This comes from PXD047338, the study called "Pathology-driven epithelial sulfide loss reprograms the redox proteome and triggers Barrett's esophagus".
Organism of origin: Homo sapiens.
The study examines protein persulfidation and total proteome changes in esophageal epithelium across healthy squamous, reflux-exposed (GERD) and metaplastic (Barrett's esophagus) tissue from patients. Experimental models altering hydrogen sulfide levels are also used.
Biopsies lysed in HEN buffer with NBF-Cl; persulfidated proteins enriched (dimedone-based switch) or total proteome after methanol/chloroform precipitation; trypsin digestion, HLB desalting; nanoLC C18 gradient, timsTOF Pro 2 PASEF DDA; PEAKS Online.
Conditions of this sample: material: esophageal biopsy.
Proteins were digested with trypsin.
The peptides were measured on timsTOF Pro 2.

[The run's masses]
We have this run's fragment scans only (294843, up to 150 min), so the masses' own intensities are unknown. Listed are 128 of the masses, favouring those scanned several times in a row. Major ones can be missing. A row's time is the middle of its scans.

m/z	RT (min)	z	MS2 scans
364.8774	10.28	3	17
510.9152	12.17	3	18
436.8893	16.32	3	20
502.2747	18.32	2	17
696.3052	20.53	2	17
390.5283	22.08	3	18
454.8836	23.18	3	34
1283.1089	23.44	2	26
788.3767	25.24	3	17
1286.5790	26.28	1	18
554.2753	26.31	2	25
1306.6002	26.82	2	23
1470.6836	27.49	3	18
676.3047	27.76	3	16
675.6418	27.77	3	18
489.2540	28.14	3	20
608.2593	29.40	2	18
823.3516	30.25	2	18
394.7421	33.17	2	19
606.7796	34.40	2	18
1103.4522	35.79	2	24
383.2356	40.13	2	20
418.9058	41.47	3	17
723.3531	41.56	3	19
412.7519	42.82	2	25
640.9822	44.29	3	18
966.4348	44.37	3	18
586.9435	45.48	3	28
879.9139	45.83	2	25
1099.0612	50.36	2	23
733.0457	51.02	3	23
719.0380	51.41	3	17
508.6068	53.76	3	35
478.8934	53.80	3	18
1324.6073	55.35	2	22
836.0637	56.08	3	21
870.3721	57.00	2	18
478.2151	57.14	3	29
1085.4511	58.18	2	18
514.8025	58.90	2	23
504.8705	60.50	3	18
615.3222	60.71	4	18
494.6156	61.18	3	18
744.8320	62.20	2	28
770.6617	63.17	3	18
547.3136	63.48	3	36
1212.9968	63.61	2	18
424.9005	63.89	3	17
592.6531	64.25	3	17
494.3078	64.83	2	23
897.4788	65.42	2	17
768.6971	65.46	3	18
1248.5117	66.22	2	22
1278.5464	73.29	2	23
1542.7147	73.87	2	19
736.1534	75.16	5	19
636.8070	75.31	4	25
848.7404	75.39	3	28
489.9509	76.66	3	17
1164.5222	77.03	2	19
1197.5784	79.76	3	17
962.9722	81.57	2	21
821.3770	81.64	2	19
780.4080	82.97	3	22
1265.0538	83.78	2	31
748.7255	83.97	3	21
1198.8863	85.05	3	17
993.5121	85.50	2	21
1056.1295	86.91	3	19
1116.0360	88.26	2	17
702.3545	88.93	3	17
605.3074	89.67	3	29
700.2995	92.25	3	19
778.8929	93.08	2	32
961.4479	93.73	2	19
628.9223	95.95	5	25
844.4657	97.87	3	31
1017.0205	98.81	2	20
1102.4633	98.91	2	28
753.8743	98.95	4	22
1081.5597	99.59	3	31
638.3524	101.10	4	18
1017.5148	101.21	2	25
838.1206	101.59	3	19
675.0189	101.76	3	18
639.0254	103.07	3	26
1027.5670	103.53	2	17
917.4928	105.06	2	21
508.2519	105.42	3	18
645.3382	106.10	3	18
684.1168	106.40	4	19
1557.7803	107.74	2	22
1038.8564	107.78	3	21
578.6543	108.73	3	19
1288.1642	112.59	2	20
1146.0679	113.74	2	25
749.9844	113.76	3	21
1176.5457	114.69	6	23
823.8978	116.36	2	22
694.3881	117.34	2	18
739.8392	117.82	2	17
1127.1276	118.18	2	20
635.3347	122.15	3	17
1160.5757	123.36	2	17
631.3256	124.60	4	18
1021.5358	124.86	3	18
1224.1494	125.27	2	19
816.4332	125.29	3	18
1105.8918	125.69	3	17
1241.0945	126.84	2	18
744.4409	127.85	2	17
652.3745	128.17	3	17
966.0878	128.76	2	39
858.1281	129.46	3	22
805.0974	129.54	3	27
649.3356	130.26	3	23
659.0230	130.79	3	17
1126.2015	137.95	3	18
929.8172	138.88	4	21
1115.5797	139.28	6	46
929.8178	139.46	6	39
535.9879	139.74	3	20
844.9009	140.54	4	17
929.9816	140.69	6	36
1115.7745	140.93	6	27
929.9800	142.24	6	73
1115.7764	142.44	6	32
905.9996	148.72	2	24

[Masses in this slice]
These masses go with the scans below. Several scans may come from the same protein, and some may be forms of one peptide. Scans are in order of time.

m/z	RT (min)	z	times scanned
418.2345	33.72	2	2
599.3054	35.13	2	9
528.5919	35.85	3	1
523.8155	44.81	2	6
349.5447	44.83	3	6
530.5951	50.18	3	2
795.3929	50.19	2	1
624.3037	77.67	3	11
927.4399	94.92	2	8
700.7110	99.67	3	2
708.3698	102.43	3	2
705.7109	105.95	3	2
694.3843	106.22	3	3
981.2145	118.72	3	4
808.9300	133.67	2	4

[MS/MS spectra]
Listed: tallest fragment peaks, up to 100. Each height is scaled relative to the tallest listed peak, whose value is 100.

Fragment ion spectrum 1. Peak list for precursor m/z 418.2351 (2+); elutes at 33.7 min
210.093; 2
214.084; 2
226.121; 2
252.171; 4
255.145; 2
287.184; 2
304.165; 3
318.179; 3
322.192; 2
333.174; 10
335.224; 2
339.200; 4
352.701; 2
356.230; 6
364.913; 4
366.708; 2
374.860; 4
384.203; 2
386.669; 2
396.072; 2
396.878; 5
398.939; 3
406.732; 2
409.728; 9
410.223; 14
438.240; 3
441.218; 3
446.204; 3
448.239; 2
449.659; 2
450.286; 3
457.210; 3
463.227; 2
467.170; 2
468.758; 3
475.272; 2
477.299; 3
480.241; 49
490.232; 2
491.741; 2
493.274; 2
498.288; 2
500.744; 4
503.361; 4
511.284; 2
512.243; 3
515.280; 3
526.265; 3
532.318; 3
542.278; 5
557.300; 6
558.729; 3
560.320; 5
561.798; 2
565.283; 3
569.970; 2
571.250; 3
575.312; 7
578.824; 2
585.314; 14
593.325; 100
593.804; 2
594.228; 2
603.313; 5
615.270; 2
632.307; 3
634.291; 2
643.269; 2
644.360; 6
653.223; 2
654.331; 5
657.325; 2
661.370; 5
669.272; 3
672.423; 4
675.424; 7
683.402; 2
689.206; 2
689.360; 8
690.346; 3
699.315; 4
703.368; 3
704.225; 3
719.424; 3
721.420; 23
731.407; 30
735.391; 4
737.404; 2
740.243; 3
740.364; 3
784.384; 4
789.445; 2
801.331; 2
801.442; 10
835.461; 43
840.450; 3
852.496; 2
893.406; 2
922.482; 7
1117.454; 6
Best match: NKLFGEK
Estimated confidence: 0.99
Source protein: Serpin B3 (SERPINB3, P29508) (or a close relative)
Matched peaks: 593.325 [y5] | 480.241 [y4] | 835.461 [precursor] | 721.420 [y6] | 333.174 [y3] | 409.728 [precursor-NH3 2+] | 689.360 [b6] | 575.312 [y5-H2O] | 356.230 [b3] | 560.320 [b5] | 339.200 [b3-NH3] | 532.318 [a5] | 318.179 [LFG internal] | 226.121 [b2-NH3] | 352.701 [y6-NH3 2+]

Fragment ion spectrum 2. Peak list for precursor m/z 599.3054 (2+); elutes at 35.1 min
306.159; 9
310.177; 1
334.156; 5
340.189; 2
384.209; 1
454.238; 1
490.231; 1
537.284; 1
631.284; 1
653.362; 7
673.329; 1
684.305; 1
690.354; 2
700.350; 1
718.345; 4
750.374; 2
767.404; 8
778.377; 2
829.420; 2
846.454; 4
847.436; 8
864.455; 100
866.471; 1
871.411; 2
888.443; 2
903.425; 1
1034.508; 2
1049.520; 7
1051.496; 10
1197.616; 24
Best match: FWPNKNTYK
Estimated confidence: 0.99
Source protein: Serpin B3 (SERPINB3, P29508) (or a close relative)
Matched peaks: 864.455 [y7] | 1051.496 [b8] | 306.159 [a2] | 767.404 [y6] | 847.436 [y7-NH3] | 653.362 [y5] | 334.156 [b2] | 846.454 [y7-H2O] | 888.443 [b7] | 871.411 [b7-NH3] | 750.374 [y6-NH3] | 384.209 [y6 2+] | 310.177 [y2] | 454.238 [PNKN internal]

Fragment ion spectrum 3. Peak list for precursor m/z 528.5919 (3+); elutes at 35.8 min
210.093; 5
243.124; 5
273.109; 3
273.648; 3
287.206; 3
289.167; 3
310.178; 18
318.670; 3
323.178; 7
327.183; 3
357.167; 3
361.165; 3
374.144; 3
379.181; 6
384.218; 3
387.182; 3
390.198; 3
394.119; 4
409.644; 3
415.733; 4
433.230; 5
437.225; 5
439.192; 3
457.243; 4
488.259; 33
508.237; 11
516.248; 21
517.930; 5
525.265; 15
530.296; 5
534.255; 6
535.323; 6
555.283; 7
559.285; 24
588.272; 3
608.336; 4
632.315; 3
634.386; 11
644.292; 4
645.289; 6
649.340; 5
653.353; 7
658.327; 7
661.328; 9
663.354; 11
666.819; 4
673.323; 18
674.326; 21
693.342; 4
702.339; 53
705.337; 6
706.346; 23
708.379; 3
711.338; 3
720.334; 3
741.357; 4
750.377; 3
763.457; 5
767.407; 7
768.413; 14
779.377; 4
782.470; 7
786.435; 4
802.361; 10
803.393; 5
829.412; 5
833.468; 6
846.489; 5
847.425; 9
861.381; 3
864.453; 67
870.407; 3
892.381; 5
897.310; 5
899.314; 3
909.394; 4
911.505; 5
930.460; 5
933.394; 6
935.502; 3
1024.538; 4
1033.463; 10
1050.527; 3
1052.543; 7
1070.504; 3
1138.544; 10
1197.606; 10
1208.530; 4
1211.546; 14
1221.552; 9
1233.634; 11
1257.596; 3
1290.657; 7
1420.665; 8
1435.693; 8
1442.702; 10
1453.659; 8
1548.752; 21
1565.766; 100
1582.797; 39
Against scan 2, the neutral mass is about 386.16 Da heavier. Shared peaks include scan 2's y2, y5, y6 and y7.
Best match: EEKFWPNKNTYK
Estimated confidence: 0.90
Source protein: Serpin B3 (SERPINB3, P29508) (or a close relative)
Matched peaks: 864.453 [y7] | 516.248 [b4-H2O] | 310.178 [y2] | 525.265 [y4] | 508.237 [y4-NH3] | 663.354 [y10 2+] | 1197.606 [y9] | 847.425 [y7-NH3] | 1420.665 [b11-NH3] | 767.407 [y6] | 653.353 [y5] | 555.283 [PNKNT internal] | 534.255 [b4] | 720.334 [b5] | 387.182 [b3] | 750.377 [y6-NH3] | 318.670 [y5-NH3 2+] | 327.183 [y5 2+] | 1257.596 [b10-NH3] | 1050.527 [y8]

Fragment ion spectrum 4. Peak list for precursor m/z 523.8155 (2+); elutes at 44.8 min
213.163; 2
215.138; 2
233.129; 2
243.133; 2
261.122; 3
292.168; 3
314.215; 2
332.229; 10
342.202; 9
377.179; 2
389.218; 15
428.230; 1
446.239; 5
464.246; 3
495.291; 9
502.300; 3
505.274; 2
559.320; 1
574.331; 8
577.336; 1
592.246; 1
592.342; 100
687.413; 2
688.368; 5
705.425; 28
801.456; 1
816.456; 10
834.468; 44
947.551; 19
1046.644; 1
Best match: VLEIPYKGK
Estimated confidence: 0.99
Source protein: Serpin B3 (SERPINB3, P29508) (or a close relative)
Matched peaks: 592.342 [y5] | 834.468 [y7] | 705.425 [y6] | 947.551 [y8] | 389.218 [PYK internal] | 332.229 [y3] | 816.456 [y7-H2O] | 495.291 [y4] | 342.202 [b3] | 446.239 [PYKG internal] | 502.300 [IPYK internal] | 261.122 [PY internal] | 314.215 [y3-H2O] | 243.133 [LE internal] | 233.129 [PY-CO internal] | 215.138 [LE-CO internal]

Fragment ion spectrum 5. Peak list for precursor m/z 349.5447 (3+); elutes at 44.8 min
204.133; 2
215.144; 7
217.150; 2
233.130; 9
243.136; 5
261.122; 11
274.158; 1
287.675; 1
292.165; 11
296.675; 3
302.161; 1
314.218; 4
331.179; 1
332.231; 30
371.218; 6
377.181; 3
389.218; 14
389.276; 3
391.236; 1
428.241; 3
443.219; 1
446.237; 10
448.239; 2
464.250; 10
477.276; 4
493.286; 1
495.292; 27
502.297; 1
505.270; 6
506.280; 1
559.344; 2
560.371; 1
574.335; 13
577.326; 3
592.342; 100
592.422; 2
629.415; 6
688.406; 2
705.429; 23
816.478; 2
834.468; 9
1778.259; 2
Same neutral mass as scan 4, in a different charge state and at about the same time. The peaks in common include that scan's y3, y4, y5, y6 and y7.
Best match: VLEIPYKGK
Estimated confidence: 0.99
Source protein: Serpin B3 (SERPINB3, P29508) (or a close relative)
Matched peaks: 592.342 [y5] | 332.231 [y3] | 495.292 [y4] | 705.429 [y6] | 389.218 [PYK internal] | 292.165 [YK internal] | 261.122 [PY internal] | 446.237 [PYKG internal] | 834.468 [y7] | 314.218 [y3-H2O] | 296.675 [y5 2+] | 204.133 [y2] | 688.406 [y6-NH3] | 502.297 [IPYK internal]

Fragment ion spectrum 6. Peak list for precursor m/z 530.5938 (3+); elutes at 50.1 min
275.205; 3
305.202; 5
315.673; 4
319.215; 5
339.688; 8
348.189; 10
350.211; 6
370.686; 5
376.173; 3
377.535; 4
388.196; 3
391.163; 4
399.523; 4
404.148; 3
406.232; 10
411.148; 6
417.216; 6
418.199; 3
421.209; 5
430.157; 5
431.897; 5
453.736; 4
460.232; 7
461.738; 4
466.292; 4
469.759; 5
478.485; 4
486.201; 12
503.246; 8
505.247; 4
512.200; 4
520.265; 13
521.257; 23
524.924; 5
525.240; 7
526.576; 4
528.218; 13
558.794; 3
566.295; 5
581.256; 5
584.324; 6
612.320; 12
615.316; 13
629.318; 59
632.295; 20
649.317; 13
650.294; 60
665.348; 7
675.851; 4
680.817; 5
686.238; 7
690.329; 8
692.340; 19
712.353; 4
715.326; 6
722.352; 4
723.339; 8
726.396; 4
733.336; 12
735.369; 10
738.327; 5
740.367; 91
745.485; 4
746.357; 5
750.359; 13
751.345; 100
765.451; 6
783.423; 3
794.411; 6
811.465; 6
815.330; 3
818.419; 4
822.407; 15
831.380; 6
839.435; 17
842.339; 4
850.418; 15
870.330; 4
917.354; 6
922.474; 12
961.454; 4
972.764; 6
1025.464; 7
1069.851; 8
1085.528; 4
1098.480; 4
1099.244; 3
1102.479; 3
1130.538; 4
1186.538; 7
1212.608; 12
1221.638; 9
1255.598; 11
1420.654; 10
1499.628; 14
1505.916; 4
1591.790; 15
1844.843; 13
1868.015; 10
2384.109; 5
Best match: VLHFDQVTEN(+0.98)TTGK
Estimated confidence: 0.98
Source protein: Serpin B3 (SERPINB3, P29508)
Matched peaks: 751.345 [y7] | 740.367 [b6] | 650.294 [y6] | 521.257 [y5] | 632.295 [y6-H2O] | 839.435 [b7] | 850.418 [y8] | 822.407 [b7-NH3] | 528.218 [HFDQ internal] | 733.336 [y7-H2O] | 612.320 [b5] | 922.474 [b8-H2O] | 406.232 [y4] | 723.339 [b6-NH3] | 503.246 [y5-H2O] | 524.924 [precursor-NH3 3+] | 680.817 [y12-NH3 2+] | 370.686 [b6 2+] | 722.352 [b13 2+] | 461.738 [b8-H2O 2+] | 961.454 [y9-NH3] | 391.163 [FDQ internal] | 376.173 [y7 2+]

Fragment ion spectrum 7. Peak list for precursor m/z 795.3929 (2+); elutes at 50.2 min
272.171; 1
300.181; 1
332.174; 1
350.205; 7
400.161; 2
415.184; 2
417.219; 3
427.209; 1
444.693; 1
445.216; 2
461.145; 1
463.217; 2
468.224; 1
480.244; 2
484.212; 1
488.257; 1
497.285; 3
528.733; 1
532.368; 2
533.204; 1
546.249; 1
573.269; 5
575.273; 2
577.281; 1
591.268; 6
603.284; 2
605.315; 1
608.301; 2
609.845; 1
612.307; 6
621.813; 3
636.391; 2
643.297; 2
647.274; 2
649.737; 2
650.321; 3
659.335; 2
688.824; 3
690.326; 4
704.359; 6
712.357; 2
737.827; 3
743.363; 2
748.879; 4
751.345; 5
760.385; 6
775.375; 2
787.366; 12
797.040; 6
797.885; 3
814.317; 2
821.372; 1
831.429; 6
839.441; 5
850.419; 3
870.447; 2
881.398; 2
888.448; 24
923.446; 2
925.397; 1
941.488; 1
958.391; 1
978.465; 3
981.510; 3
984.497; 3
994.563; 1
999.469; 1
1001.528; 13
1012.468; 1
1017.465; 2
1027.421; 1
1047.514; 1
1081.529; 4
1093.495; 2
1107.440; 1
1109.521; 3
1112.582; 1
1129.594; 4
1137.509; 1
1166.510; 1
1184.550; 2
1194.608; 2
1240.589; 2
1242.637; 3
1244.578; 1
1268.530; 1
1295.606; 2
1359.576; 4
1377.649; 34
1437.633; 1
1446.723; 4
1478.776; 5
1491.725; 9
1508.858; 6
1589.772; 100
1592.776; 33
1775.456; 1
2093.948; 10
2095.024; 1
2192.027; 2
Best match: VLHFDQVTEN(+0.98)TTGK
Estimated confidence: 0.40
Other candidates: other 0.60
Source protein: Serpin B3 (SERPINB3, P29508), if the peptide is right
Matched peaks: 1589.772 [precursor] | 1377.649 [y12] | 612.307 [b5] | 751.345 [y7] | 839.441 [b7] | 497.285 [b4] | 850.419 [y8] | 978.465 [y9] | 1240.589 [y11] | 1093.495 [y10] | 643.297 [b11 2+] | 1184.550 [b10] | 923.446 [b8-NH3]

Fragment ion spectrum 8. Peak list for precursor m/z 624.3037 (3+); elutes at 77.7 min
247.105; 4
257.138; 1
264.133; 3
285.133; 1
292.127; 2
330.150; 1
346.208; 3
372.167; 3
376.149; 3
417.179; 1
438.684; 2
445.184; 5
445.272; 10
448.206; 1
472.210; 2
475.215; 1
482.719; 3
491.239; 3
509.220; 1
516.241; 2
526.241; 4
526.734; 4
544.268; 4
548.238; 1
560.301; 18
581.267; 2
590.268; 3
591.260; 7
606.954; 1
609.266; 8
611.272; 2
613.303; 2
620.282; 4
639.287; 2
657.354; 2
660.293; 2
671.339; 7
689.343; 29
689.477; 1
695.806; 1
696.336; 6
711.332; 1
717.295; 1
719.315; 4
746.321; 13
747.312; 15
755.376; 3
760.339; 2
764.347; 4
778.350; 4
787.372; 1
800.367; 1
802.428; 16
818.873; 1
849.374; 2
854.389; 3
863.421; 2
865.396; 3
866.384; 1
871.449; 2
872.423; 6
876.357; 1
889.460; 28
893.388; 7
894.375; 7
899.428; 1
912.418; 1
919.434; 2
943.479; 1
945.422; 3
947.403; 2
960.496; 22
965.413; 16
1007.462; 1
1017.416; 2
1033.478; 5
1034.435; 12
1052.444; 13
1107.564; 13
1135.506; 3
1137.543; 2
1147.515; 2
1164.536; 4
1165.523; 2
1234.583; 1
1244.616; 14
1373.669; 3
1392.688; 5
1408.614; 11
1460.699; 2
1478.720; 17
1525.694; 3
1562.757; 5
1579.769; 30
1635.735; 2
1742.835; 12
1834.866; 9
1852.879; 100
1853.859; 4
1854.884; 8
Best match: QYTSFHFASLEDVQAK
Estimated confidence: 0.99
Source protein: Serpin B3 (SERPINB3, P29508)
Matched peaks: 1579.769 [y14] | 689.343 [y6] | 889.460 [y8] | 960.496 [y9] | 560.301 [y5] | 1478.720 [y13] | 965.413 [b8-NH3] | 802.428 [y7] | 747.312 [b6-NH3] | 1244.616 [y11] | 1107.564 [y10] | 746.321 [b6-H2O] | 1052.444 [b9-NH3] | 1742.835 [y15] | 1408.614 [b12-H2O] | 445.272 [y4] | 609.266 [b5-H2O] | 893.388 [b7-H2O] | 894.375 [b7-NH3] | 671.339 [y6-H2O] | 1164.536 [b10-H2O] | 1525.694 [b13] | 1373.669 [y12-H2O] | 482.719 [b8-H2O 2+] | 346.208 [y3] | 372.167 [SFH internal] | 376.149 [b3-NH3] | 854.389 [b15-NH3 2+] | 264.133 [a2] | 1460.699 [y13-H2O] | 1635.735 [b14-H2O] | 871.449 [y8-H2O] | 292.127 [b2] | 1165.523 [b10-NH3] | 285.133 [FH internal] | 257.138 [FH-CO internal]

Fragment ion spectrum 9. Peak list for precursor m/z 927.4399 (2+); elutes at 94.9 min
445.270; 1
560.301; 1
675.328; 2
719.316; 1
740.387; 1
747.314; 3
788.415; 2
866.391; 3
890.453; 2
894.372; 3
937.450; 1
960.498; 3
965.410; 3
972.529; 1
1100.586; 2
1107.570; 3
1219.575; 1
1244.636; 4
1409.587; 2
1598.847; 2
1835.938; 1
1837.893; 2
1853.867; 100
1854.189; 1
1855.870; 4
Compared with scan 8, this peptide measures about 17.02 Da lighter. The peaks in common include that scan's y4, y5, y9, y10 and y11.
Best match: (-17.03)-QYTSFHFASLEDVQAK
Estimated confidence: 0.90
Source protein: Serpin B3 (SERPINB3, P29508)
Matched peaks: 1853.867 [precursor] | 1244.636 [y11] | 1107.570 [y10] | 960.498 [y9] | 747.314 [b6] | 894.372 [b7] | 965.410 [b8] | 1409.587 [b12] | 560.301 [y5] | 445.270 [y4] | 719.316 [a6]

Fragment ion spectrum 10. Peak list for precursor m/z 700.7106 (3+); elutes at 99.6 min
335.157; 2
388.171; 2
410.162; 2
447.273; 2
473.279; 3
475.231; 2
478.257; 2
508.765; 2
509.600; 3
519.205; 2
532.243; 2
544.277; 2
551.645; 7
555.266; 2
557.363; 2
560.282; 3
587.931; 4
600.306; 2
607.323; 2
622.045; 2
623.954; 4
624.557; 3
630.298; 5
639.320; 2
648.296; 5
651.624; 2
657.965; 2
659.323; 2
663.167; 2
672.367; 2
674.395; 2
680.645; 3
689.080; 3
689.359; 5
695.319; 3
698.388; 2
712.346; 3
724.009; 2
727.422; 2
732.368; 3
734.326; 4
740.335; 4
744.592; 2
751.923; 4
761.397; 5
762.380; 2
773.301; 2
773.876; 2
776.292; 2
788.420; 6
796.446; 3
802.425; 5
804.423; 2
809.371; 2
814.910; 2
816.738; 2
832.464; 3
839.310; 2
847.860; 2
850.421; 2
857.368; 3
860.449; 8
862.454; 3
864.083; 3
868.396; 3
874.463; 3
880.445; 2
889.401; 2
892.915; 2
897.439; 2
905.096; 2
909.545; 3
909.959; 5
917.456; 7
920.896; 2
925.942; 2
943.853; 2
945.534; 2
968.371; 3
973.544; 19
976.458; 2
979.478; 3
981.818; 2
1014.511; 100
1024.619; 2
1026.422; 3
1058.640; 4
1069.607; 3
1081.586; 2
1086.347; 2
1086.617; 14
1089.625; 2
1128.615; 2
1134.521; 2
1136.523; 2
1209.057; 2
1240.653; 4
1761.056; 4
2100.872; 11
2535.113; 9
Best match: GKDLSM(+15.99)IVLLPN(+0.98)EIDGLQK
Estimated confidence: 0.80
Other candidates: other 0.20
Source protein: Serpin B3 (SERPINB3, P29508) (or a close relative), if the peptide is right
Matched peaks: 1014.511 [y9] | 973.544 [b9] | 1086.617 [b10] | 860.449 [b8] | 917.456 [y8] | 648.296 [b6] | 802.425 [y7] | 630.298 [b6-H2O] | 761.397 [b7] | 1069.607 [b10-NH3] | 473.279 [M(+15.99)IVL internal] | 945.534 [a9]

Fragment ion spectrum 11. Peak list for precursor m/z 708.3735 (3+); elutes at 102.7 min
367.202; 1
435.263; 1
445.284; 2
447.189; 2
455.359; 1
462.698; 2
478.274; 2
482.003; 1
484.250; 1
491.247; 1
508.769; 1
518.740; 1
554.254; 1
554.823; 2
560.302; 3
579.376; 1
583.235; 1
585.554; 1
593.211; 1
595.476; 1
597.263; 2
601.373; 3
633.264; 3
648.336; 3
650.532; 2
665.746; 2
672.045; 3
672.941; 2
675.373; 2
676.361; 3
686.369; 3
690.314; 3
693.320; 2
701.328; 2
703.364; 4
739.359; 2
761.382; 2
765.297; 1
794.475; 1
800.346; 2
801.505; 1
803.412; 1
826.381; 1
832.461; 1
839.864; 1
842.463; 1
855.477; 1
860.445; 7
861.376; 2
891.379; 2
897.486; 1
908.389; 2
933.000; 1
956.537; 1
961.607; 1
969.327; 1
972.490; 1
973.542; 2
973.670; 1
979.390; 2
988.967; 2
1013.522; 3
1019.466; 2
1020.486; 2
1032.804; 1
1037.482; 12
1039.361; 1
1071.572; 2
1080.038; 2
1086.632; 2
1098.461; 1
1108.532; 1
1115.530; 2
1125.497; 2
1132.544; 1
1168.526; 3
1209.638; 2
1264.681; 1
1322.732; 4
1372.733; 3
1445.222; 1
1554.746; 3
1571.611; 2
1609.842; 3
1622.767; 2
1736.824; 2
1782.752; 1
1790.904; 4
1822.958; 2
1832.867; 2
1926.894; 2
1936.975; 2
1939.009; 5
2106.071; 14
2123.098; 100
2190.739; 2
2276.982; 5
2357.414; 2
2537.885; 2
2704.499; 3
Best match: GKDLSM(+15.99)IVLLPNEIDGLQK with an aluminium ion in place of three protons (+23.958 Da); the site is not settled
Estimated confidence: 0.40
Other candidates: other 0.60
Source protein: Serpin B3 (SERPINB3, P29508) (or a close relative), if the peptide is right
Matched peaks: 2123.098 [precursor] | 1037.482 [y9] | 860.445 [b8] | 560.302 [y5] | 973.542 [b9] | 761.382 [b7] | 1822.958 [y16] | 445.284 [y4] | 478.274 [b9-H2O 2+] | 1019.466 [y9-H2O] | 1086.632 [b10] | 826.381 [y7] | 1132.544 [y10-H2O] | 832.461 [a8] | 803.412 [y14-NH3 2+]

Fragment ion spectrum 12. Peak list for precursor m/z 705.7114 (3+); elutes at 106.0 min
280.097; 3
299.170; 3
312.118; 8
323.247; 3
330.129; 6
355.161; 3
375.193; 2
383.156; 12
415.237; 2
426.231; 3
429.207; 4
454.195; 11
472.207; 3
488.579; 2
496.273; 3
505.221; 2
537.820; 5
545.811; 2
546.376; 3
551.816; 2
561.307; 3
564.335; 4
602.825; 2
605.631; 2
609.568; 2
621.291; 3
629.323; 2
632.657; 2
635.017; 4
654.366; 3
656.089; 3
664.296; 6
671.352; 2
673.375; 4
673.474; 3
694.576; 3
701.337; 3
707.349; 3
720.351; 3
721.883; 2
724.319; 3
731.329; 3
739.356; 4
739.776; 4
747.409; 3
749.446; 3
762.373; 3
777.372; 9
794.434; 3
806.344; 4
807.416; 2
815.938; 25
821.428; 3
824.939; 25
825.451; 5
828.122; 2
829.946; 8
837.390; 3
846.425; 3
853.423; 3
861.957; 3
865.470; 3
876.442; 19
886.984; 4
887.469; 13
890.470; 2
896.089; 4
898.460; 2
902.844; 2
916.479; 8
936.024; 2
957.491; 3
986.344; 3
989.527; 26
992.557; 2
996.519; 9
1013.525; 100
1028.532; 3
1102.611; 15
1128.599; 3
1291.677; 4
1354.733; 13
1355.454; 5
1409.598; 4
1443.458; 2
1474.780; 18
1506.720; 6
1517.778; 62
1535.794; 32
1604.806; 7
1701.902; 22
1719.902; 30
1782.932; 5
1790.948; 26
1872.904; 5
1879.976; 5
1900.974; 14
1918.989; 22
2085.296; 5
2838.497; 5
Best match: GKDLSM(+31.99)IVLLPNEIDGLQK
Estimated confidence: 0.40
Other candidates: other 0.60
Source protein: Serpin B3 (SERPINB3, P29508) (or a close relative), if the peptide is right
Matched peaks: 1013.525 [y9] | 989.527 [b9] | 1701.902 [y15] | 876.442 [b8] | 1102.611 [b10] | 996.519 [y9-NH3] | 777.372 [b7] | 916.479 [y8] | 664.296 [b6] | 673.375 [y6] | 299.170 [GLQ internal] | 721.883 [b13 2+] | 551.816 [b10 2+] | 898.460 [y8-H2O]

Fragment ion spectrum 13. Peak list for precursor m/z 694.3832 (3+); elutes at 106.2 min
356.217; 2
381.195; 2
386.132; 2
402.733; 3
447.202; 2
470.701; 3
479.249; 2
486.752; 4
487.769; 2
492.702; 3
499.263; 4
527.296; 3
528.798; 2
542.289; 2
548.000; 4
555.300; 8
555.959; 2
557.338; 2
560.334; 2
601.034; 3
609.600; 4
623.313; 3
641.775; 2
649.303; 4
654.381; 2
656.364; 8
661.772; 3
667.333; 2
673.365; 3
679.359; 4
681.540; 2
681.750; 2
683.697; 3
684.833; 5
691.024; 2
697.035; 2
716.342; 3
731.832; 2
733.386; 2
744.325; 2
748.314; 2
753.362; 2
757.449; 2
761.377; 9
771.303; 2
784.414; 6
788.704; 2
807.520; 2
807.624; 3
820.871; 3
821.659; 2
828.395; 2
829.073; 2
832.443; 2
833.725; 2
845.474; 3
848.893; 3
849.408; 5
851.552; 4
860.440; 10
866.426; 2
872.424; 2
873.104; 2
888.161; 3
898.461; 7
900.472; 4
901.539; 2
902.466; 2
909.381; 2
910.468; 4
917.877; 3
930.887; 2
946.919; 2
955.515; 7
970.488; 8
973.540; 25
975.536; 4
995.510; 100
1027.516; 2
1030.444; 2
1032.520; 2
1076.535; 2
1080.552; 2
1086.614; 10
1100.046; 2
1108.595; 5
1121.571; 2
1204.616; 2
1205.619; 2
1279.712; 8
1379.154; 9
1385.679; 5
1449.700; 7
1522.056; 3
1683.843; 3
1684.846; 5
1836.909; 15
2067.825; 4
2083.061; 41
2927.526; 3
Best match: unknown

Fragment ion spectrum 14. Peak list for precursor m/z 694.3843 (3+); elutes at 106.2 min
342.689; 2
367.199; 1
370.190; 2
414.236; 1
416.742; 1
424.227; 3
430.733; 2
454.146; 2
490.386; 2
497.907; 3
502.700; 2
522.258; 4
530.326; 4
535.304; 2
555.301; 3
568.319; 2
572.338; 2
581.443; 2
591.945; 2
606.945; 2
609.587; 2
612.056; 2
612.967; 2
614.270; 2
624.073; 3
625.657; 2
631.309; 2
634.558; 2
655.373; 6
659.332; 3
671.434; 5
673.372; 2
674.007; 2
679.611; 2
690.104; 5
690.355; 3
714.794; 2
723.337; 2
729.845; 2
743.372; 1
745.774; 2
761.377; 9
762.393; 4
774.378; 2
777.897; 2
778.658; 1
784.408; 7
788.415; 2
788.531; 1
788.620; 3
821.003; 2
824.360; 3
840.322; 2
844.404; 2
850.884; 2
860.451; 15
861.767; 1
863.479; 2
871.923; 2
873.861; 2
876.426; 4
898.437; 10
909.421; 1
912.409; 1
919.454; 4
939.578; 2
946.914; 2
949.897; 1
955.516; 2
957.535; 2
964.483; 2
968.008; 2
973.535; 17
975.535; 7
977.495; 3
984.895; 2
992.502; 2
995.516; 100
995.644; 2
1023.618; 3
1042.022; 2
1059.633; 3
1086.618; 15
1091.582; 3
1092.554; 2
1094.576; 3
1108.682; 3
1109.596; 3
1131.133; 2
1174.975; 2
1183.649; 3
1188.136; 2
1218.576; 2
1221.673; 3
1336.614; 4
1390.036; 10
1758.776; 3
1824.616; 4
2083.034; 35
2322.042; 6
Best match: GKDLSM(+15.99)IVLLPNEID(-18.01)GLQK
Estimated confidence: 0.35
Other candidates: other 0.65
Source protein: Serpin B3 (SERPINB3, P29508) (or a close relative), if the peptide is right
Matched peaks: 995.516 [y9] | 973.535 [b9] | 860.451 [b8] | 1086.618 [b10] | 761.377 [b7] | 784.408 [y7] | 655.373 [y6] | 1221.673 [y11] | 977.495 [y9-H2O] | 1091.582 [y10-NH3] | 955.516 [b9-H2O] | 430.733 [b8 2+] | 968.008 [b18 2+] | 535.304 [b10-NH3 2+] | 743.372 [b7-H2O] | 414.236 [b4]

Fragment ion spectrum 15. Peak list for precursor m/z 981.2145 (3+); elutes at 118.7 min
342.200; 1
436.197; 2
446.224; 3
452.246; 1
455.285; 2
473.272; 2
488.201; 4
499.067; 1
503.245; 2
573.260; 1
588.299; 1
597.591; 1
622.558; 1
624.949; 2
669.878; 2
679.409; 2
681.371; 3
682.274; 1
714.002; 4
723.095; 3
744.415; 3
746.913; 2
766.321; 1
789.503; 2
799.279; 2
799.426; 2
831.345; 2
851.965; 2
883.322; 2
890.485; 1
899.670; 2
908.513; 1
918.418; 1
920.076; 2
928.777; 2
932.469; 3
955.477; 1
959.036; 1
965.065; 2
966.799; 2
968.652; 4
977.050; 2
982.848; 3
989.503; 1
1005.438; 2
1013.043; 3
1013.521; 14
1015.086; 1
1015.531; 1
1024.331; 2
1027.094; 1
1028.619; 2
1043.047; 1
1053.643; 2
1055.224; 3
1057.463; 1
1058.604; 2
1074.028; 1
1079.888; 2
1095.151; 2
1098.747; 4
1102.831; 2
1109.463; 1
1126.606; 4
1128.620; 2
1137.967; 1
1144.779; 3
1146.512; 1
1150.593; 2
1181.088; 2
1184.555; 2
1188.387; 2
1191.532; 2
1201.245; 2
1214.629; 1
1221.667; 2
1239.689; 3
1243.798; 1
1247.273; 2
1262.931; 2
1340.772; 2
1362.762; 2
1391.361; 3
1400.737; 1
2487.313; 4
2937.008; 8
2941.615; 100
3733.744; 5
Best match: VLEIPYKGKDLSM(+15.99)IVLLPNEIDGLQK
Estimated confidence: 0.90
Source protein: Serpin B3 (SERPINB3, P29508) (or a close relative)
Matched peaks: 2941.615 [precursor] | 1013.521 [y9] | 2487.313 [y22] | 1126.606 [y10] | 1239.689 [y11] | 1013.043 [y18-NH3 2+] | 965.065 [b17 2+] | 1028.619 [b9] | 455.285 [b4] | 1221.667 [y11-H2O] | 669.878 [y12 2+] | 851.965 [b15 2+] | 908.513 [b16 2+] | 342.200 [b3]

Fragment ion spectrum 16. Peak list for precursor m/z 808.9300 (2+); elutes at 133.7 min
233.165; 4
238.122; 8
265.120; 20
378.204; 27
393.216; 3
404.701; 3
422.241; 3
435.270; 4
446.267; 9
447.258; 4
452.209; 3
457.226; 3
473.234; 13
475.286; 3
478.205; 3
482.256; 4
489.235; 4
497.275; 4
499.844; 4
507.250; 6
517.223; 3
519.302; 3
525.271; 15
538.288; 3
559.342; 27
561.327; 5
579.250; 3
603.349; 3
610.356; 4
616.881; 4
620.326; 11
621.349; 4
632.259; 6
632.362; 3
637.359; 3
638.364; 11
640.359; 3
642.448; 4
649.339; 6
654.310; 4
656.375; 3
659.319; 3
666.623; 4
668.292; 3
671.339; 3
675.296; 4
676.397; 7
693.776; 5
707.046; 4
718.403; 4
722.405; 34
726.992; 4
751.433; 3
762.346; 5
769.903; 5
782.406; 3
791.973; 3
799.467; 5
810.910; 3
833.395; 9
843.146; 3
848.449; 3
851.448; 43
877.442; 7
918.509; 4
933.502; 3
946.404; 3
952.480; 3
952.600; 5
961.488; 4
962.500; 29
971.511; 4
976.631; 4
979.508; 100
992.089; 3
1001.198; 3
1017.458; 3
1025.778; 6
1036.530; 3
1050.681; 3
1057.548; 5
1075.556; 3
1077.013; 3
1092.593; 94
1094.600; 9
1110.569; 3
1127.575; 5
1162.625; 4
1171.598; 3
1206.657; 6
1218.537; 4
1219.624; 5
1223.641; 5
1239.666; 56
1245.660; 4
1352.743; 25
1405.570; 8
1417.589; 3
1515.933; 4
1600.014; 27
Best match: TYLFLQEYLDAIK
Estimated confidence: 0.99
Source protein: Serpin B3 (SERPINB3, P29508)
Matched peaks: 979.508 [y8] | 1092.593 [y9] | 1239.666 [y10] | 851.448 [y7] | 722.405 [y6] | 962.500 [y8-NH3] | 378.204 [b3] | 559.342 [y5] | 1352.743 [y11] | 265.120 [b2] | 525.271 [b4] | 638.364 [b5] | 620.326 [y10 2+] | 446.267 [y4] | 877.442 [b7-H2O] | 497.275 [a4] | 961.488 [y8-H2O] | 610.356 [a5] | 1075.556 [y9-NH3] | 538.288 [y9-NH3 2+] | 1171.598 [b9]

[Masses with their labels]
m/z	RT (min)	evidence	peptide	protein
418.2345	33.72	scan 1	NKLFGEK	SERPINB3 (or a close relative)
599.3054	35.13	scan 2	FWPNKNTYK	SERPINB3 (or a close relative)
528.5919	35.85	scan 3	EEKFWPNKNTYK	SERPINB3 (or a close relative)
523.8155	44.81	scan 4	VLEIPYKGK	SERPINB3 (or a close relative)
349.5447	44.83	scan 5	VLEIPYKGK	SERPINB3 (or a close relative)
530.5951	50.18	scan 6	VLHFDQVTEN(+0.98)TTGK	SERPINB3
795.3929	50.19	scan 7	VLHFDQVTEN(+0.98)TTGK (only a guess)	SERPINB3, if the peptide is right
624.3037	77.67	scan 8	QYTSFHFASLEDVQAK	SERPINB3
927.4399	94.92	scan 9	(-17.03)-QYTSFHFASLEDVQAK	SERPINB3
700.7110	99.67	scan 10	GKDLSM(+15.99)IVLLPN(+0.98)EIDGLQK (uncertain)	SERPINB3 (or a close relative), if the peptide is right
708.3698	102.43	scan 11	GKDLSM(+15.99)IVLLPNEIDGLQK, carrying an aluminium ion in place of three protons (+23.958 Da) at an undetermined site (only a guess)	SERPINB3 (or a close relative), if the peptide is right
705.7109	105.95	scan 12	GKDLSM(+31.99)IVLLPNEIDGLQK (only a guess)	SERPINB3 (or a close relative), if the peptide is right
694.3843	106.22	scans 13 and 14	GKDLSM(+15.99)IVLLPNEID(-18.01)GLQK (only a guess)	SERPINB3 (or a close relative), if the peptide is right
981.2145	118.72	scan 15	VLEIPYKGKDLSM(+15.99)IVLLPNEIDGLQK	SERPINB3 (or a close relative)
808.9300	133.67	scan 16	TYLFLQEYLDAIK	SERPINB3

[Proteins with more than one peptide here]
- Scans 1, 2, 3, 4, 5, 6, 8, 9, 15 and 16: 8 peptides of Serpin B3 (SERPINB3, P29508). These scans cover residues 56-69, 105-124, 197-208 and 215-256 of its 390 residues. 5 of the peptides could also come from a close relative. Scans 7, 10, 11, 12 and 14 may belong here too.